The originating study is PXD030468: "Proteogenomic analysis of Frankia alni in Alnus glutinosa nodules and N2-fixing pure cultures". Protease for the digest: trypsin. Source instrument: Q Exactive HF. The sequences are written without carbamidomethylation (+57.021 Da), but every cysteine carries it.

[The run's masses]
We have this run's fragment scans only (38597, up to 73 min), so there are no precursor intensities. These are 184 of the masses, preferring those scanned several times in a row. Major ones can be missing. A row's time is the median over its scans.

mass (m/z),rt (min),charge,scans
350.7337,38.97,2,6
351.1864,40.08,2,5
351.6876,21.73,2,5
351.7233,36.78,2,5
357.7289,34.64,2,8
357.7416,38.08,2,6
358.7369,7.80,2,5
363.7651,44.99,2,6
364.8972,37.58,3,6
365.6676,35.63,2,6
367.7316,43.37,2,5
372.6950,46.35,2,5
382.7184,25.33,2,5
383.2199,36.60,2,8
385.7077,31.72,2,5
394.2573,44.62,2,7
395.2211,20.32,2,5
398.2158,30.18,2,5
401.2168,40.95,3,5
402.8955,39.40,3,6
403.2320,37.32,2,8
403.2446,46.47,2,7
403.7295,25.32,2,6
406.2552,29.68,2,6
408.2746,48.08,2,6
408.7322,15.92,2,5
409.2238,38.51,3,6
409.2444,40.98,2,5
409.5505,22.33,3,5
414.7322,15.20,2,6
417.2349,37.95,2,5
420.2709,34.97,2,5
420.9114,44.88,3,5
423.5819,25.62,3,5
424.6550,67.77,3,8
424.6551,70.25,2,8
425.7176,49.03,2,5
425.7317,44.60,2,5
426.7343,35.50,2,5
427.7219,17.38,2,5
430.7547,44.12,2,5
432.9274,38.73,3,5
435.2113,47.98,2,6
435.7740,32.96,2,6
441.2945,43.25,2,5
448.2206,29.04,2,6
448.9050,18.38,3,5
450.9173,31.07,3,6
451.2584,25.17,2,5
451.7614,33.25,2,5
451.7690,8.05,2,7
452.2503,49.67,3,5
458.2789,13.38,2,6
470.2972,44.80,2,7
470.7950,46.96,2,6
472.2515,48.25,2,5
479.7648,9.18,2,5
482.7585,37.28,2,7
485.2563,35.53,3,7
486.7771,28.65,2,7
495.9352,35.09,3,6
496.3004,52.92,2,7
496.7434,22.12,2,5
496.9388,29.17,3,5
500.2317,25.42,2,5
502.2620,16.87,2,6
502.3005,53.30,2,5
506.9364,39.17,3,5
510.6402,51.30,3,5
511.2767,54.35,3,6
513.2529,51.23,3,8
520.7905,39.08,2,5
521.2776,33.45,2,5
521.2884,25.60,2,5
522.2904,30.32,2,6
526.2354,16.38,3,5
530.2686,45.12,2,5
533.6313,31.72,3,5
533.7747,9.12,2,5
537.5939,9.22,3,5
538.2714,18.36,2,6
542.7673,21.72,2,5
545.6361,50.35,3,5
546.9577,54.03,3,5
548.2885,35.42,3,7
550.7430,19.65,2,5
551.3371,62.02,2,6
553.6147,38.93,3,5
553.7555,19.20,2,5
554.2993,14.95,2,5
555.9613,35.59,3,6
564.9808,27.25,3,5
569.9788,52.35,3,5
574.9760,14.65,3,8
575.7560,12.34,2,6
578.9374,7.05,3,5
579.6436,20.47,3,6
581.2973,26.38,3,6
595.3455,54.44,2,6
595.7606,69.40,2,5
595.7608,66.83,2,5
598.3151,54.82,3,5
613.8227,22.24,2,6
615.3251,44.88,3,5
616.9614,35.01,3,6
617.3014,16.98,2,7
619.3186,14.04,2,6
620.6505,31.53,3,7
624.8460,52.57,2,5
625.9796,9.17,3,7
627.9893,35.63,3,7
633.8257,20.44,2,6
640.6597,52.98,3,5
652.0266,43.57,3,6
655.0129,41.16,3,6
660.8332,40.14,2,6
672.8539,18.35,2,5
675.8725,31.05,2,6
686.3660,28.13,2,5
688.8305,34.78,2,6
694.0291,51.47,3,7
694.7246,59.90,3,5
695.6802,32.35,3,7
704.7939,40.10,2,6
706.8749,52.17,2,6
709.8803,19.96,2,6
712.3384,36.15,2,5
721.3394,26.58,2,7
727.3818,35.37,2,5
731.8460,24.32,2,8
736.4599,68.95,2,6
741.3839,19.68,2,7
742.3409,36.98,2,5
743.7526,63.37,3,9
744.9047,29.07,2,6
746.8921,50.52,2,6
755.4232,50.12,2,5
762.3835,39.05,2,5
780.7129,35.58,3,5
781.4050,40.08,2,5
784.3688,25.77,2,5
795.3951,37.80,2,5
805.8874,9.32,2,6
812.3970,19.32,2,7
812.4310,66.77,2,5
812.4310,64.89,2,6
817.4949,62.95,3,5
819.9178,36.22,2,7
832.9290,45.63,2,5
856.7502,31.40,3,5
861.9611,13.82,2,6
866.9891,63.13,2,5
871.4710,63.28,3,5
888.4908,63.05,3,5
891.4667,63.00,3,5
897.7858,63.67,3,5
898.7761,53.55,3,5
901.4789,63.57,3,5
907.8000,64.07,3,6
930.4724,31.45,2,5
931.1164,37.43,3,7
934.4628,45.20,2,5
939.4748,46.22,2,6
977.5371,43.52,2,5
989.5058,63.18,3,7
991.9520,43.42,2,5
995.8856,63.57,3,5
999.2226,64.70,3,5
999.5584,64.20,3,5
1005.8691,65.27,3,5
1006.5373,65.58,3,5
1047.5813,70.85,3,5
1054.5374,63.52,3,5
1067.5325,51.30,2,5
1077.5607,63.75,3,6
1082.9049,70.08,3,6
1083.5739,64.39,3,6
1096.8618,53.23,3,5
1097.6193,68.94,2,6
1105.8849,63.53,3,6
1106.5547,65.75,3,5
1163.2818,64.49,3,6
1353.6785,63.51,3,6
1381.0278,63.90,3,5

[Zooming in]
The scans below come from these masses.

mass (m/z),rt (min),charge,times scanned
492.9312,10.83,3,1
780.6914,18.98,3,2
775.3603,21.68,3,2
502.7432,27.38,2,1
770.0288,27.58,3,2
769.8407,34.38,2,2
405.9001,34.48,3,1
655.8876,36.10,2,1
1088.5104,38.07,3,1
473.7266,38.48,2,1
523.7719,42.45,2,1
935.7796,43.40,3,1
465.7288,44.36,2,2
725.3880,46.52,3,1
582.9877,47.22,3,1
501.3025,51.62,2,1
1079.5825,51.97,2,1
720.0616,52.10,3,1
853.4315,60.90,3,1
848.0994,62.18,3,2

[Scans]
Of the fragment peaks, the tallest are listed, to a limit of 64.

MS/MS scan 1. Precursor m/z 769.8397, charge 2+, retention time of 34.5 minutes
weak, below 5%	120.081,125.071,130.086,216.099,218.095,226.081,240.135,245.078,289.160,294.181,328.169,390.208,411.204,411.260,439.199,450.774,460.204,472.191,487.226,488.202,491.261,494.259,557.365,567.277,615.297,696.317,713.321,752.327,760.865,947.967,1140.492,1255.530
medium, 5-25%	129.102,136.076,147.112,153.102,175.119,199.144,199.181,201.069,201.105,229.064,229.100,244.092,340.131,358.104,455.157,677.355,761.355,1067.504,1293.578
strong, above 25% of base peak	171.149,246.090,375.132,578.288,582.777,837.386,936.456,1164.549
Peak labels: y1 = 175.119, y2 = 289.160, y3 = 390.208, y4 = 491.261, y5 = 578.288, y6 = 677.355, y7 = 837.386, y8 = 936.456, y9 = 1067.504, y10 = 1164.549, y10^2 = 582.777, b2 = 246.090, b3 = 375.132, b2-NH3 = 229.064, b3-NH3 = 358.104, b4-NH3 = 455.157, a2 = 218.095, internal PM-CO = 201.105, internal TN = 216.099, internal NE-H2O = 226.081, internal PM = 229.100, internal NE = 244.092, internal PMV = 328.169, internal PMVC = 488.202
Top hit: MNEPMVCVSTTNR
Match confidence: very high

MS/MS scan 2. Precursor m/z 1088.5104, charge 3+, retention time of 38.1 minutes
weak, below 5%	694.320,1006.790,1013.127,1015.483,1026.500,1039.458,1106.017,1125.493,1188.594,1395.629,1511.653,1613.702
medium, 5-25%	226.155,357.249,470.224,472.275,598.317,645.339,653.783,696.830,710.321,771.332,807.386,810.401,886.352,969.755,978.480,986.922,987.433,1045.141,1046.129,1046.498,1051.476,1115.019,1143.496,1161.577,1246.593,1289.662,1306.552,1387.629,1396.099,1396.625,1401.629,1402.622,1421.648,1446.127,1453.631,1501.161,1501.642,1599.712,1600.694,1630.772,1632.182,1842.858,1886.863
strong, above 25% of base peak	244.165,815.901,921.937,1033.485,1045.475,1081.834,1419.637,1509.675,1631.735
Peak labels: y2 = 244.165, y3 = 357.249, y4 = 472.275, y7 = 807.386, y9 = 1033.485, y10 = 1161.577, y11 = 1289.662, y11^2 = 645.339, y14 = 1630.772, y14^2 = 815.901, y16 = 1842.858, y16^2 = 921.937, y17^2 = 978.480, y20^2 = 1188.594, y26^3 = 1045.141, b2 = 226.155, b4 = 470.224, b6 = 771.332, b7 = 886.352, b9 = 1143.496, b10 = 1306.552, b10^2 = 653.783, b11 = 1419.637, b11^2 = 710.321, b13 = 1631.735, b16^2 = 986.922, b18^2 = 1115.019, b23^2 = 1395.629, b25^2 = 1509.675, y9-H2O = 1015.483, y23-H2O^2 = 1387.629, b9-H2O = 1125.493, b11-H2O = 1401.629, b11-NH3 = 1402.622, b13-H2O = 1613.702, b18-H2O^2 = 1106.017, b25-NH3^2 = 1501.161, precursor-H2O^3 = 1081.834, internal PEDKK = 598.317, y26^3+i = 1045.475
Top hit: KPEDWDDKEYIPDPEDKKPEGYDDIPK as its M+2 isotope
Match confidence: very high

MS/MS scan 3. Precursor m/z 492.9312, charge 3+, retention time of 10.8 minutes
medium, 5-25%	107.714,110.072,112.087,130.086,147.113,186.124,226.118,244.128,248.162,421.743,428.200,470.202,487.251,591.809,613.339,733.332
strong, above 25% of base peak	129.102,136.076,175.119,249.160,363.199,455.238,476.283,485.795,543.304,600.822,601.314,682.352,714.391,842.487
Peak labels: y1 = 175.119, y3 = 363.199, y4 = 476.283, y5 = 613.339, y6 = 714.391, y7 = 842.487, y7^2 = 421.743, y8^2 = 485.795, y9^2 = 543.304, y10^2 = 600.822, y11^2 = 682.352, y11^3 = 455.238, b10^2 = 601.314, y10-H2O^2 = 591.809, a2 = 249.160, precursor-NH3^3 = 487.251, internal DK = 244.128, immonium H = 110.072, immonium R-NH3 = 112.087, immonium Y = 136.076
Top hit: LYDDKKTHISTR
Match confidence: very high

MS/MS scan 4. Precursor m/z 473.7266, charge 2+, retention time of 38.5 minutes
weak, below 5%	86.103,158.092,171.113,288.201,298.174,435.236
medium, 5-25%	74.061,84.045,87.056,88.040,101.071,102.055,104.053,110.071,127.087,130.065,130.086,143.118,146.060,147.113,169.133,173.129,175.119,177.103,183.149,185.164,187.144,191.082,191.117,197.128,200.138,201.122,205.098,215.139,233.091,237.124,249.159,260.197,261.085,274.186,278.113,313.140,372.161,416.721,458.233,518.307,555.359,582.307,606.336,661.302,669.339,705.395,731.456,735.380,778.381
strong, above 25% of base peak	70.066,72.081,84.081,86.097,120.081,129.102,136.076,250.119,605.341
Peak labels: y1 = 175.119, y2 = 288.201, y3 = 435.236, y4 = 582.307, y5 = 669.339, b2 = 278.113, y1-NH3 = 158.092, y4-CH4SO = 518.307, y5-CH4SO = 605.341, b2-NH3 = 261.085, a1 = 87.056, a2 = 250.119, immonium L/I = 86.097, immonium M = 104.053, immonium F = 120.081, immonium Y = 136.076
Top hit: NYSFM[+15.9949]LR
Match confidence: very high

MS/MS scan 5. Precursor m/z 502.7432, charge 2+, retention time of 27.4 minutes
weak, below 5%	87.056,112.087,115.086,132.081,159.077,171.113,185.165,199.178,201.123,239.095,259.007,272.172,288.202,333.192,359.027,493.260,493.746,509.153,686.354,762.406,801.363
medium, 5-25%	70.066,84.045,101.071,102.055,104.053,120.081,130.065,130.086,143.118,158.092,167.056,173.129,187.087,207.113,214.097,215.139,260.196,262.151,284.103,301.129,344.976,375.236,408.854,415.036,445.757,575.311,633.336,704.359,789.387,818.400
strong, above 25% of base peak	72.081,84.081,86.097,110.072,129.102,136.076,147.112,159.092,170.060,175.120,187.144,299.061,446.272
Peak labels: y1 = 175.120, y2 = 262.151, y3 = 375.236, y4 = 446.272, y5 = 575.311, y6 = 704.359, y7 = 818.400, b2 = 301.129, y1-NH3 = 158.092, y6-H2O = 686.354, b2-NH3 = 284.103, immonium E-H2O = 84.045, immonium L/I = 86.097, immonium N = 87.056, immonium E = 102.055, immonium R-NH3 = 112.087, immonium W = 159.092
Top hit: WNEEAISR
Match confidence: very high

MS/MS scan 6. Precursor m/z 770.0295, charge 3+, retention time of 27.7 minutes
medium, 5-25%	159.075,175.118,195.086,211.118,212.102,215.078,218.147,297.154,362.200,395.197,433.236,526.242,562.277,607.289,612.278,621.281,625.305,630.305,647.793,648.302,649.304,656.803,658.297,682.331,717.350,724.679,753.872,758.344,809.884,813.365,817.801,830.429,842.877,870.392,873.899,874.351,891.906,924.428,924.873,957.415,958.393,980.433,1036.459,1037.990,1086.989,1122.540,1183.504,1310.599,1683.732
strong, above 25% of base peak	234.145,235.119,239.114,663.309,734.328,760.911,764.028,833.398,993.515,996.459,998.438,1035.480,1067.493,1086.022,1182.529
Peak labels: y2 = 234.145, y3 = 362.200, y4 = 433.236, y5 = 562.277, y7 = 734.328, y8 = 833.398, y9 = 996.459, y10 = 1067.493, y11 = 1182.529, y12 = 1310.599, y16 = 1683.732, y17^2 = 891.906, y18^2 = 957.415, y20^2 = 1035.480, y21^2 = 1086.022, b2 = 239.114, b4 = 395.197, b5 = 526.242, b6 = 625.305, b7 = 682.331, b8 = 813.365, b9 = 870.392, b10 = 998.438, b12^2 = 621.281, b13^2 = 656.803, b17^2 = 873.899, b6-H2O = 607.289, b10-H2O = 980.433, b12-H2O^2 = 612.278, b13-H2O^2 = 647.793, b13-NH3^2 = 648.302, a2 = 211.118, precursor-H2O^3 = 764.028, internal TG = 159.075
Top hit: HTGVMVGMGQKDAYVGDEAQSK
Match confidence: very high

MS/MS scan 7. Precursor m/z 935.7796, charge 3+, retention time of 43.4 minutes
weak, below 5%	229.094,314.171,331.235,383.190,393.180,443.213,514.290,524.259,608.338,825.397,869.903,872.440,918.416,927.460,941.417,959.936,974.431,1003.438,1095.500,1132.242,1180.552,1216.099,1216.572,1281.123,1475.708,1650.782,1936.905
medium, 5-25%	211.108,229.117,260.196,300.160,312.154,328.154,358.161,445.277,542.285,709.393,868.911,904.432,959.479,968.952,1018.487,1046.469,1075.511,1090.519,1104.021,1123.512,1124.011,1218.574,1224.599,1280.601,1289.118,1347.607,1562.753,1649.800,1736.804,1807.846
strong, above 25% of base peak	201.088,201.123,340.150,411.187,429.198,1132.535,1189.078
Peak labels: -
Top hit: unassigned

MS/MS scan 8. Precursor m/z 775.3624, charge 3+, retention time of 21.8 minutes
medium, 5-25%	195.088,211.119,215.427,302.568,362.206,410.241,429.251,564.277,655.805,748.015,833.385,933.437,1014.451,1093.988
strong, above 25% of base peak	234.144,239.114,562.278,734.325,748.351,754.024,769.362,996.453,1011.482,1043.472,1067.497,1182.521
Compared with scan 6, this peptide measures about 16.00 Da heavier. Shared peaks include that scan's y2, y3, y5, y7, y8, y9, y10 and y11. Shifted by that mass, divided by the ion's charge: that scan's b10 to 1014.451, y20^2 to 1043.472.
Peak labels: y2 = 234.144, y3 = 362.206, y5 = 562.278, y7 = 734.325, y8 = 833.385, y9 = 996.453, y10 = 1067.497, y11 = 1182.521, y12^2 = 655.805, y14^2 = 748.351, y20^2 = 1043.472, y21^2 = 1093.988, b2 = 239.114, b10 = 1014.451, y20-CH4SO^2 = 1011.482, a2 = 211.119, precursor-CH4SO^3 = 754.024, precursor-H2O^3 = 769.362
Top hit: HTGVM[+15.9949]VGMGQKDAYVGDEAQSK
Match confidence: moderate
Alternatives: HTGVMVGM[+15.9949]GQKDAYVGDEAQSK - very low

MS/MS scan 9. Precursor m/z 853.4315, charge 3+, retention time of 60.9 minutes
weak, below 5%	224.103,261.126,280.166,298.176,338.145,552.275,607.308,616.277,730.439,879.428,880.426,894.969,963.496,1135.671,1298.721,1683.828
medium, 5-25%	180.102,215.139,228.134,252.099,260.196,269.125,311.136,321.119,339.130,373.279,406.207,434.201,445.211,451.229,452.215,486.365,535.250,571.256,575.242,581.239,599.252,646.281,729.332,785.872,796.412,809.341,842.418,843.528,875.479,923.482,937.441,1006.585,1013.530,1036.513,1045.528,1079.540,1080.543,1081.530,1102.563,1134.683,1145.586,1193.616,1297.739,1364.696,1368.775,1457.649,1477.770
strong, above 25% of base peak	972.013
Peak labels: y2 = 260.196, y3 = 373.279, y4 = 486.365, y6 = 730.439, y7 = 843.528, y8 = 1006.585, y9 = 1134.683, y10 = 1297.739, y11 = 1368.775, y15^2 = 894.969, y16^2 = 923.482, y17^2 = 972.013, y18^2 = 1045.528, y20^2 = 1145.586, y21^3 = 796.412, b3 = 269.125, b6 = 616.277, y17-NH3^2 = 963.496, y18-CH4SO^2 = 1013.530, y18-H2O^2 = 1036.513, b3-NH3 = 252.099, b4-H2O = 338.145, b4-NH3 = 339.130, b5-H2O = 451.229, b5-NH3 = 452.215, b6-CH4SO = 552.275, b6-NH3 = 599.252, internal LM[+15.9949] = 261.126, internal PSL-H2O = 280.166, internal PSL = 298.176, internal PSLM[+15.9949] = 445.211, internal PGGSFE = 575.242
Top hit: NGPSLM[+15.9949]PGGSFEAYKYIEDILLK
Match confidence: very high

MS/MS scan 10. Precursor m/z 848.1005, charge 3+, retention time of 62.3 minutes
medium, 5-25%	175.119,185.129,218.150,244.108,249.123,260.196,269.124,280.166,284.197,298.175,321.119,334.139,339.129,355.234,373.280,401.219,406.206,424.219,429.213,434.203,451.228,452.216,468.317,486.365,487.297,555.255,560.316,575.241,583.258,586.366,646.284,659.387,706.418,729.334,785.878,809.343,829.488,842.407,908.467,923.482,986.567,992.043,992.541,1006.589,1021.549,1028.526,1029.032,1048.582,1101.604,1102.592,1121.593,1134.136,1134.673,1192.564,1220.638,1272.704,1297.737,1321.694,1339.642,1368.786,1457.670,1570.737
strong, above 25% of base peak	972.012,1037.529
Relative to scan 9, this peptide measures about 15.99 Da lighter. The peaks in common include scan 9's y3, y4, y8, y9, y10, y11, y16^2 and y17^2. Moved by the same mass, divided by the ion's charge: scan 9's y18^2 to 1037.529.
Peak labels: y2 = 260.196, y3 = 373.280, y4 = 486.365, y8 = 1006.589, y9 = 1134.673, y10 = 1297.737, y11 = 1368.786, y16^2 = 923.482, y17^2 = 972.012, y18^2 = 1037.529, b3 = 269.124, y18-H2O^2 = 1028.526, b4-NH3 = 339.129, b5-H2O = 451.228, b5-NH3 = 452.216, b6-NH3 = 583.258, internal PSL-H2O = 280.166, internal PSL = 298.175, internal PSLM = 429.213, internal PGGSFE = 575.241, y18-H2O^2+i = 1029.032
Top hit: NGPSLMPGGSFEAYKYIEDILLK
Match confidence: very high

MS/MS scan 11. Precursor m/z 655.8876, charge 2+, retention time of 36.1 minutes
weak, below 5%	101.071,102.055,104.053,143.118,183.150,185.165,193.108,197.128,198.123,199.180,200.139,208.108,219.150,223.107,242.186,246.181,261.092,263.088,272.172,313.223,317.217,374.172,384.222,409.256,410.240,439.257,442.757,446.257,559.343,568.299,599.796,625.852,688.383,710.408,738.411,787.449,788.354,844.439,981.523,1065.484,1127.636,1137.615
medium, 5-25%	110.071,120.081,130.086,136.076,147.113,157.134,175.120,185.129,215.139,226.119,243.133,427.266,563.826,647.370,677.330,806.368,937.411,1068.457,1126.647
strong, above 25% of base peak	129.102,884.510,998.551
Peak labels: y1 = 147.113, y3 = 317.217, y4 = 446.257, y5 = 559.343, y6 = 688.383, y7 = 787.449, y8 = 884.510, y8^2 = 442.757, y9 = 998.551, y10 = 1126.647, y10^2 = 563.826, b2 = 185.129, b3 = 313.223, b4 = 427.266, y1-H2O = 129.102, y1-NH3 = 130.086, y2-H2O = 242.186, y9-NH3 = 981.523, b4-H2O = 409.256, b4-NH3 = 410.240, a2 = 157.134, precursor-NH3^2 = 647.370, internal PV = 197.128, internal EL-CO = 215.139, internal EL = 243.133, internal PVEL = 439.257, internal PVELE = 568.299, immonium E = 102.055
Top hit: ALKNPVELEGIK
Match confidence: very high

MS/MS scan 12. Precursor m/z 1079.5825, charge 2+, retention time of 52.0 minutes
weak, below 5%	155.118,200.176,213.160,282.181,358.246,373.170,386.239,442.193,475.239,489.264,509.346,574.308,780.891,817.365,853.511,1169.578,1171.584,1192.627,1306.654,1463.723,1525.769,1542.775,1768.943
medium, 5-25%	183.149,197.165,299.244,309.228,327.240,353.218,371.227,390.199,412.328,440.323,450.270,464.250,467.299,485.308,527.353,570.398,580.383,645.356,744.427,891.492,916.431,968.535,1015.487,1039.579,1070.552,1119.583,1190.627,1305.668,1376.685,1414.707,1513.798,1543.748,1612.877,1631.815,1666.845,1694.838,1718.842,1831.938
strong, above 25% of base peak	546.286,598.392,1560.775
Peak labels: y3 = 390.199, y4 = 489.264, y5 = 546.286, y6 = 645.356, y7 = 744.427, y8 = 891.492, y10 = 1119.583, y11 = 1190.627, y12 = 1305.668, y13 = 1376.685, y14 = 1463.723, y15 = 1560.775, y15^2 = 780.891, y16 = 1631.815, y17 = 1718.842, y18 = 1831.938, b3 = 327.240, b4 = 440.323, b5 = 527.353, b6 = 598.392, b9 = 853.511, b10 = 968.535, b11 = 1039.579, b15 = 1513.798, b16 = 1612.877, b18 = 1768.943, y3-NH3 = 373.170, y15-H2O = 1542.775, y15-NH3 = 1543.748, b3-H2O = 309.228, b5-H2O = 509.346, b6-H2O = 580.383, a2 = 200.176, a3 = 299.244, a4 = 412.328, a6 = 570.398, internal VI = 213.160, internal VISA = 371.227, internal PSADA = 442.193, internal PMFV = 475.239, internal PMFVV = 574.308
Top hit: KVVISAPSADAPMFVVGVNEK
Match confidence: very high

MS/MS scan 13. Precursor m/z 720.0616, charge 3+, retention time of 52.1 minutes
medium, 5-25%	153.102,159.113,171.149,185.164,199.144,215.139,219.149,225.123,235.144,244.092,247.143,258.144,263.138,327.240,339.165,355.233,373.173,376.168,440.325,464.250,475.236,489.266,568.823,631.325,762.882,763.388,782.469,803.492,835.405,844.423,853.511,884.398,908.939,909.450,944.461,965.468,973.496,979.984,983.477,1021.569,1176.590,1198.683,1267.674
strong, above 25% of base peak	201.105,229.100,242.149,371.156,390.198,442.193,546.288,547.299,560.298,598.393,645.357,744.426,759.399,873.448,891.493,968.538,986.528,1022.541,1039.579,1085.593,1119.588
The same neutral mass as scan 12, in a different charge state and at about the same time. Recurring here: that scan's b11, y3, y4, y5, y6, y7, y8 and y10.
Peak labels: y3 = 390.198, y4 = 489.266, y5 = 546.288, y6 = 645.357, y7 = 744.426, y8 = 891.493, y9 = 1022.541, y10 = 1119.588, y10^2 = 560.298, b3 = 327.240, b4 = 440.325, b6 = 598.393, b8 = 782.469, b9 = 853.511, b10 = 968.538, b11 = 1039.579, b12^2 = 568.823, b13 = 1267.674, y2-H2O = 258.144, y3-NH3 = 373.173, b11-H2O = 1021.569, internal VV-CO = 171.149, internal VV = 199.144, internal PM-CO = 201.105, internal FV-CO = 219.149, internal PM = 229.100, internal NE = 244.092, internal FV = 247.143, internal VVGV = 355.233, internal PSAD = 371.156, internal PMF = 376.168, internal PSADA = 442.193, internal PMFV = 475.236, internal PMFVVG = 631.325
Top hit: KVVISAPSADAPMFVVGVNEK
Match confidence: high

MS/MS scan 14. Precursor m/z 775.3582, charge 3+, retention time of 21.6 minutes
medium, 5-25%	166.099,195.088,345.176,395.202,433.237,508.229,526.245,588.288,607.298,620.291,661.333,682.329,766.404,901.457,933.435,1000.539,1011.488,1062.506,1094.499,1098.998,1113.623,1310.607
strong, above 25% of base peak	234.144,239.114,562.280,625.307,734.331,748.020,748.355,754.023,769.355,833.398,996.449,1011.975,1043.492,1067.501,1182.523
Against scan 6, this peptide measures about 15.99 Da heavier. The peaks in common include scan 6's y4, y5, y7, y8, y9, y10, y11 and y12. Shifted by that mass, divided by the ion's charge: scan 6's y20^2 to 1043.492.
Peak labels: y2 = 234.144, y4 = 433.237, y5 = 562.280, y7 = 734.331, y8 = 833.398, y9 = 996.449, y10 = 1067.501, y11 = 1182.523, y12 = 1310.607, y14^2 = 748.355, y20^2 = 1043.492, b2 = 239.114, b4 = 395.202, b5 = 526.245, b6 = 625.307, b7 = 682.329, y3-NH3 = 345.176, y20-CH4SO^2 = 1011.488, b5-H2O = 508.229, b6-H2O = 607.298, b12-H2O^2 = 620.291, precursor-CH4SO^3 = 754.023, precursor-H2O^3 = 769.355
Top hit: HTGVMVGM[+15.9949]GQKDAYVGDEAQSK
Match confidence: very high

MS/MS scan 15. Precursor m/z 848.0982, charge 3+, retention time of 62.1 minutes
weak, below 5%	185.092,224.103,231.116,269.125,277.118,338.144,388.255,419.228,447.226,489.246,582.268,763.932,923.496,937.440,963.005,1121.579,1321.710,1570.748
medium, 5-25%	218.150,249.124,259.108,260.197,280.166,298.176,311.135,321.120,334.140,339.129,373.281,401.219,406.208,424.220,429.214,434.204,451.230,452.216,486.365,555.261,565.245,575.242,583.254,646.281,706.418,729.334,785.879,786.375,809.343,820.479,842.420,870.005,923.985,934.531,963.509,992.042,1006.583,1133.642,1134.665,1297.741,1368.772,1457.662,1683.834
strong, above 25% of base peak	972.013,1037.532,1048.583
Same precursor as scan 10 and at about the same time. The peaks in common include scan 10's y2, y3, y4, y8, y10, y11, y17^2 and y18^2.
Peak labels: y2 = 260.197, y3 = 373.281, y4 = 486.365, y8 = 1006.583, y10 = 1297.741, y11 = 1368.772, y17^2 = 972.013, y18^2 = 1037.532, b3 = 269.125, y17-H2O^2 = 963.005, b4-H2O = 338.144, b4-NH3 = 339.129, b5-H2O = 451.230, b5-NH3 = 452.216, b6-H2O = 582.268, b6-NH3 = 583.254, precursor-NH3^3 = 842.420, internal PS = 185.092, internal FE-CO = 249.124, internal FE-H2O = 259.108, internal FE = 277.118, internal PSL-H2O = 280.166, internal PSL = 298.176, internal PSLM = 429.214, internal PGGSFE = 575.242, y17-H2O^2+i = 963.509
Top hit: NGPSLMPGGSFEAYKYIEDILLK
Match confidence: very high

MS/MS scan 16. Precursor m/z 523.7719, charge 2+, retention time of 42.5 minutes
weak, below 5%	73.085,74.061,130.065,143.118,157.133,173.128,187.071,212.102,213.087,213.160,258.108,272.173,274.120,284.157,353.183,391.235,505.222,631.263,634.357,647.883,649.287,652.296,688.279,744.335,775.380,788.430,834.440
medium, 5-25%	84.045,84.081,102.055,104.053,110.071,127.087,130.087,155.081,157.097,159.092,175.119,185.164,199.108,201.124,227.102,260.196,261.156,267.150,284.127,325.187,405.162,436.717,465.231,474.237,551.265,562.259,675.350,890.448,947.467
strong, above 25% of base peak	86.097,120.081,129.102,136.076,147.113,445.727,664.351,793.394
Peak labels: y1 = 147.113, y2 = 260.196, y3 = 391.235, y4 = 551.265, y5 = 664.351, y6 = 793.394, y7 = 890.448, y7^2 = 445.727, y8 = 947.467, y8^2 = 474.237, b2 = 157.097, y1-NH3 = 130.087, y6-H2O = 775.380, y7-H2O^2 = 436.717, y8-H2O^2 = 465.231, a2 = 129.102, internal GP-CO = 127.087, internal GP = 155.081, internal PE-CO = 199.108, internal PE = 227.102, internal IC = 274.120, internal ICM = 405.162, internal PEICML = 744.335, immonium E-H2O = 84.045, immonium K-NH3 = 84.081, immonium L/I = 86.097, immonium E = 102.055, immonium M = 104.053
Top hit: VGPEICMLK
Match confidence: very high

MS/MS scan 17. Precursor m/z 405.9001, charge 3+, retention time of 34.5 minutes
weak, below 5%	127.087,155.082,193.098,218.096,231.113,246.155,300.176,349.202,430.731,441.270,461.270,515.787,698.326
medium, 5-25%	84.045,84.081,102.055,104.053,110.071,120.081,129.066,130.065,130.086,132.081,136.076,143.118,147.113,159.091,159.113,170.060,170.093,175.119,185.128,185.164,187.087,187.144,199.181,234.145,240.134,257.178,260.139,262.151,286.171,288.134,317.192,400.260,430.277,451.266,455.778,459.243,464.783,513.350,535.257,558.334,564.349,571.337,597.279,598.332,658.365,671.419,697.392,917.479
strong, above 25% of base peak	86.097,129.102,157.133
Peak labels: y1 = 175.119, y2 = 246.155, y3 = 317.192, y4 = 430.277, y5 = 558.334, y6 = 671.419, y7^2 = 400.260, y8^2 = 464.783, b2 = 288.134, y8-H2O^2 = 455.778, a2 = 260.139, immonium E-H2O = 84.045, immonium K-NH3 = 84.081, immonium L/I = 86.097, immonium E = 102.055, immonium W = 159.091
Top hit: TWEKLQLAAR
Match confidence: very high

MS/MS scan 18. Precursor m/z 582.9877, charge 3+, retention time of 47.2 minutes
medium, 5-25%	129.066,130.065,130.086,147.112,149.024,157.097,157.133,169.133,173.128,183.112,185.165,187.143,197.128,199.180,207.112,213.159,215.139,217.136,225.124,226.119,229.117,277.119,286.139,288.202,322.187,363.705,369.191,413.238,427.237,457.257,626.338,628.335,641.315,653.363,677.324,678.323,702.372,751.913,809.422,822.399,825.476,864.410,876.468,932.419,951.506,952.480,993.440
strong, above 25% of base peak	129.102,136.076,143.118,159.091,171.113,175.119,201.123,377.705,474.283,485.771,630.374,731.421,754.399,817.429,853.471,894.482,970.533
Peak labels: y1 = 175.119, y2 = 288.202, y3 = 474.283, y5 = 630.374, y6 = 731.421, y7 = 894.482, y12^2 = 751.913, y13^2 = 817.429, b3^2 = 201.123, b5 = 626.338, b6 = 754.399, b6^2 = 377.705, b7 = 853.471, b7^2 = 427.237, y3-NH3 = 457.257, y7-H2O = 876.468, b6-NH3^2 = 369.191, b11-H2O^2 = 628.335, a2 = 217.136, a7 = 825.476, internal GV-CO = 129.102, internal GV = 157.097, internal PQ = 226.119, immonium Y = 136.076, immonium W = 159.091
Top hit: IMRPQQVYTGVWLR
Match confidence: very high

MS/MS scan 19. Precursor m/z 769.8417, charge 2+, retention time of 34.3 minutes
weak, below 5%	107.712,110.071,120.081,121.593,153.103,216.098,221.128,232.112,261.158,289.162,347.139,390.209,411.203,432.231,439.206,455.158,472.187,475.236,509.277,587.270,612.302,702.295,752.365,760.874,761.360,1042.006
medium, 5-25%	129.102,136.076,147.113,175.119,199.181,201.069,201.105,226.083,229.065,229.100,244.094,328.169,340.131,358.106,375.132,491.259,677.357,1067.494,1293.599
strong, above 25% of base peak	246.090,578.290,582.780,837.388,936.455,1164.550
Same precursor as scan 1 and at about the same time. The peaks in common include scan 1's y4, y5, y6, y7, y8, y9, y10 and y10^2.
Peak labels: y1 = 175.119, y2 = 289.162, y3 = 390.209, y4 = 491.259, y5 = 578.290, y6 = 677.357, y7 = 837.388, y8 = 936.455, y9 = 1067.494, y10 = 1164.550, y10^2 = 582.780, y11 = 1293.599, b2 = 246.090, b3 = 375.132, b4 = 472.187, b6 = 702.295, b2-NH3 = 229.065, b3-NH3 = 358.106, b4-NH3 = 455.158, a3 = 347.139, internal PM-CO = 201.105, internal TN = 216.098, internal NE-H2O = 226.083, internal PM = 229.100, internal NE = 244.094, internal PMV = 328.169, internal PMVCV = 587.270
Top hit: MNEPMVCVSTTNR
Match confidence: very high

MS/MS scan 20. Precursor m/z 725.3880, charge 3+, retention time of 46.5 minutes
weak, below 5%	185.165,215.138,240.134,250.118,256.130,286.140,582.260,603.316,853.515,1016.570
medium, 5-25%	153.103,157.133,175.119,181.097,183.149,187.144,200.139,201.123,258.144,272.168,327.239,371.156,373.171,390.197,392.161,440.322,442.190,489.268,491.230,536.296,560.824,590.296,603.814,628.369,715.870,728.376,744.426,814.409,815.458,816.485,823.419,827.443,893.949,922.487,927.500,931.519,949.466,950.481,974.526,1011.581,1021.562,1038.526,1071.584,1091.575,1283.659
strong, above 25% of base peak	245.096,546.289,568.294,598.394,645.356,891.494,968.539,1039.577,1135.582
Relative to scan 13, the neutral mass is about 15.98 Da heavier. Recurring here: scan 13's b10, b11, y3, y4, y5, y6, y7 and y8. Moved by the same mass, divided by the ion's charge: scan 13's b13 to 1283.659, y9 to 1038.526, y10 to 1135.582, y10^2 to 568.294.
Peak labels: y3 = 390.197, y4 = 489.268, y5 = 546.289, y6 = 645.356, y7 = 744.426, y8 = 891.494, y9 = 1038.526, y10 = 1135.582, y10^2 = 568.294, y11^2 = 603.814, b3 = 327.239, b4 = 440.322, b6 = 598.394, b9 = 853.515, b10 = 968.539, b11 = 1039.577, b13 = 1283.659, b14^2 = 715.870, y2-H2O = 258.144, y3-NH3 = 373.171, y9-CH4SO = 974.526, y10-CH4SO = 1071.584, y10-CH4SO^2 = 536.296, b11-H2O = 1021.562, a11 = 1011.581, internal IS = 201.123, internal PM[+15.9949] = 245.096, internal SAP = 256.130, internal PSAD = 371.156, internal PM[+15.9949]F = 392.161, internal PSADA = 442.190, internal PM[+15.9949]FV = 491.230
Top hit: KVVISAPSADAPM[+15.9949]FVVGVNEK
Match confidence: very high

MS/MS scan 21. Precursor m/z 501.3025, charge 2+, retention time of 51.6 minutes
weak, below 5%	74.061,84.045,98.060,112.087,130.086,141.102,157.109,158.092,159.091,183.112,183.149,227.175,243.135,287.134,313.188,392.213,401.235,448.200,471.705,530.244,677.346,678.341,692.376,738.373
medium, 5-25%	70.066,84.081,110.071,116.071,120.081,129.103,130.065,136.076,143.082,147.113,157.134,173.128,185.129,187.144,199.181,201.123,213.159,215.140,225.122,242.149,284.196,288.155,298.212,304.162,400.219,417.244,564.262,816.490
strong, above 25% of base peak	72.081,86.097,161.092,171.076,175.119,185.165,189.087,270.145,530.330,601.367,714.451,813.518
Peak labels: y1 = 175.119, y2 = 304.162, y3 = 417.244, y4 = 530.330, y5 = 601.367, y6 = 714.451, y7 = 813.518, b2 = 189.087, b3 = 288.155, b4 = 401.235, y1-H2O = 157.109, y1-NH3 = 158.092, y2-NH3 = 287.134, y3-NH3 = 400.219, b2-H2O = 171.076, b3-H2O = 270.145, a2 = 161.092, internal IA-CO = 157.134, internal TV-CO = 173.128, internal TV-H2O = 183.112, internal IA = 185.129, internal VI-CO = 185.165, internal LL-CO = 199.181, internal TV = 201.123, internal VI = 213.159, internal LE-CO = 215.140, internal LE-H2O = 225.122, internal LL = 227.175, internal LE = 243.135, internal VIA = 284.196, internal IAL = 298.212, immonium V = 72.081, immonium T = 74.061, immonium E-H2O = 84.045, immonium L/I = 86.097, immonium R-NH3 = 112.087
Top hit: STVIALLER
Match confidence: low
Alternatives: STVIALIER - low

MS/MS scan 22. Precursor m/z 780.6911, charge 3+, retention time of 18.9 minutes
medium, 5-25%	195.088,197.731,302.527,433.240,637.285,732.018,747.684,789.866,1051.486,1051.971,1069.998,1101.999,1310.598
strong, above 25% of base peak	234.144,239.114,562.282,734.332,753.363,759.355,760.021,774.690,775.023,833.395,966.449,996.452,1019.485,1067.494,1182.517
Against scan 14, the neutral mass is about 16.00 Da heavier. Recurring here: that scan's y4, y5, y7, y8, y9, y10, y11 and y12. Moved by the same mass, divided by the ion's charge: scan 14's y20^2 to 1051.486.
Peak labels: y2 = 234.144, y4 = 433.240, y5 = 562.282, y7 = 734.332, y8 = 833.395, y9 = 996.452, y10 = 1067.494, y11 = 1182.517, y12 = 1310.598, y20^2 = 1051.486, y21^2 = 1101.999, b2 = 239.114, b12^2 = 637.285, y21-CH4SO^2 = 1069.998, b10-CH4SO = 966.449, precursor-CH4SO^3 = 759.355, precursor-H2O^3 = 774.690, precursor-NH3^3 = 775.023
Top hit: HTGVM[+15.9949]VGM[+15.9949]GQKDAYVGDEAQSK
Match confidence: very high

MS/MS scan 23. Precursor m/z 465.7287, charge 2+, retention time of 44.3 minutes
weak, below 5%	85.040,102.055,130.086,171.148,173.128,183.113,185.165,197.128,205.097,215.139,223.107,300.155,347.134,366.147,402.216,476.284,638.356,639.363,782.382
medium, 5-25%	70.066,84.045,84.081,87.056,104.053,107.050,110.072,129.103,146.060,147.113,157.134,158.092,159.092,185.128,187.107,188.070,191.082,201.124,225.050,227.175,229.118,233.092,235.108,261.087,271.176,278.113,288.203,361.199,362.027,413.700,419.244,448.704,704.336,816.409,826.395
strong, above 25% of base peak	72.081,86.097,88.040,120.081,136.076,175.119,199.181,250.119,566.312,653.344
Compared with scan 4, this peptide measures about 16.00 Da lighter. Shared peaks include that scan's b2, y1 and y2. Shifted by that mass: scan 4's y3 to 419.244, y4 to 566.312, y5 to 653.344.
Peak labels: y1 = 175.119, y2 = 288.203, y3 = 419.244, y4 = 566.312, y5 = 653.344, y6 = 816.409, b2 = 278.113, y1-NH3 = 158.092, y2-NH3 = 271.176, y3-NH3 = 402.216, b2-NH3 = 261.087, b3-H2O = 347.134, a1 = 87.056, a2 = 250.119, internal SF = 235.108, internal SFM = 366.147, immonium L/I = 86.097, immonium M = 104.053, immonium F = 120.081, immonium Y = 136.076
Top hit: NYSFMLR
Match confidence: very high

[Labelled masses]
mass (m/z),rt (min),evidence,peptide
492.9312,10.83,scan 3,LYDDKKTHISTR
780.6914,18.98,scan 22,HTGVM[+15.9949]VGM[+15.9949]GQKDAYVGDEAQSK
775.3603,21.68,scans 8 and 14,HTGVMVGM[+15.9949]GQKDAYVGDEAQSK
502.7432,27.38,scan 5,WNEEAISR
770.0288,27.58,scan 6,HTGVMVGMGQKDAYVGDEAQSK
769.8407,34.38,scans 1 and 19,MNEPMVCVSTTNR
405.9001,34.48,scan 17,TWEKLQLAAR
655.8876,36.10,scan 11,ALKNPVELEGIK
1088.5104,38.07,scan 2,KPEDWDDKEYIPDPEDKKPEGYDDIPK as its M+2 isotope
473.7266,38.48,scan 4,NYSFM[+15.9949]LR
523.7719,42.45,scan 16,VGPEICMLK
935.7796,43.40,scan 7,unassigned
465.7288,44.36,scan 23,NYSFMLR
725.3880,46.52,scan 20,KVVISAPSADAPM[+15.9949]FVVGVNEK
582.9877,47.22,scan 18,IMRPQQVYTGVWLR
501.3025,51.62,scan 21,STVIALLER (I or L uncertain)
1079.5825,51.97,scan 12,KVVISAPSADAPMFVVGVNEK
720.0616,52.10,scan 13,KVVISAPSADAPMFVVGVNEK
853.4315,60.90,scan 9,NGPSLM[+15.9949]PGGSFEAYKYIEDILLK
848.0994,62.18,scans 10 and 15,NGPSLMPGGSFEAYKYIEDILLK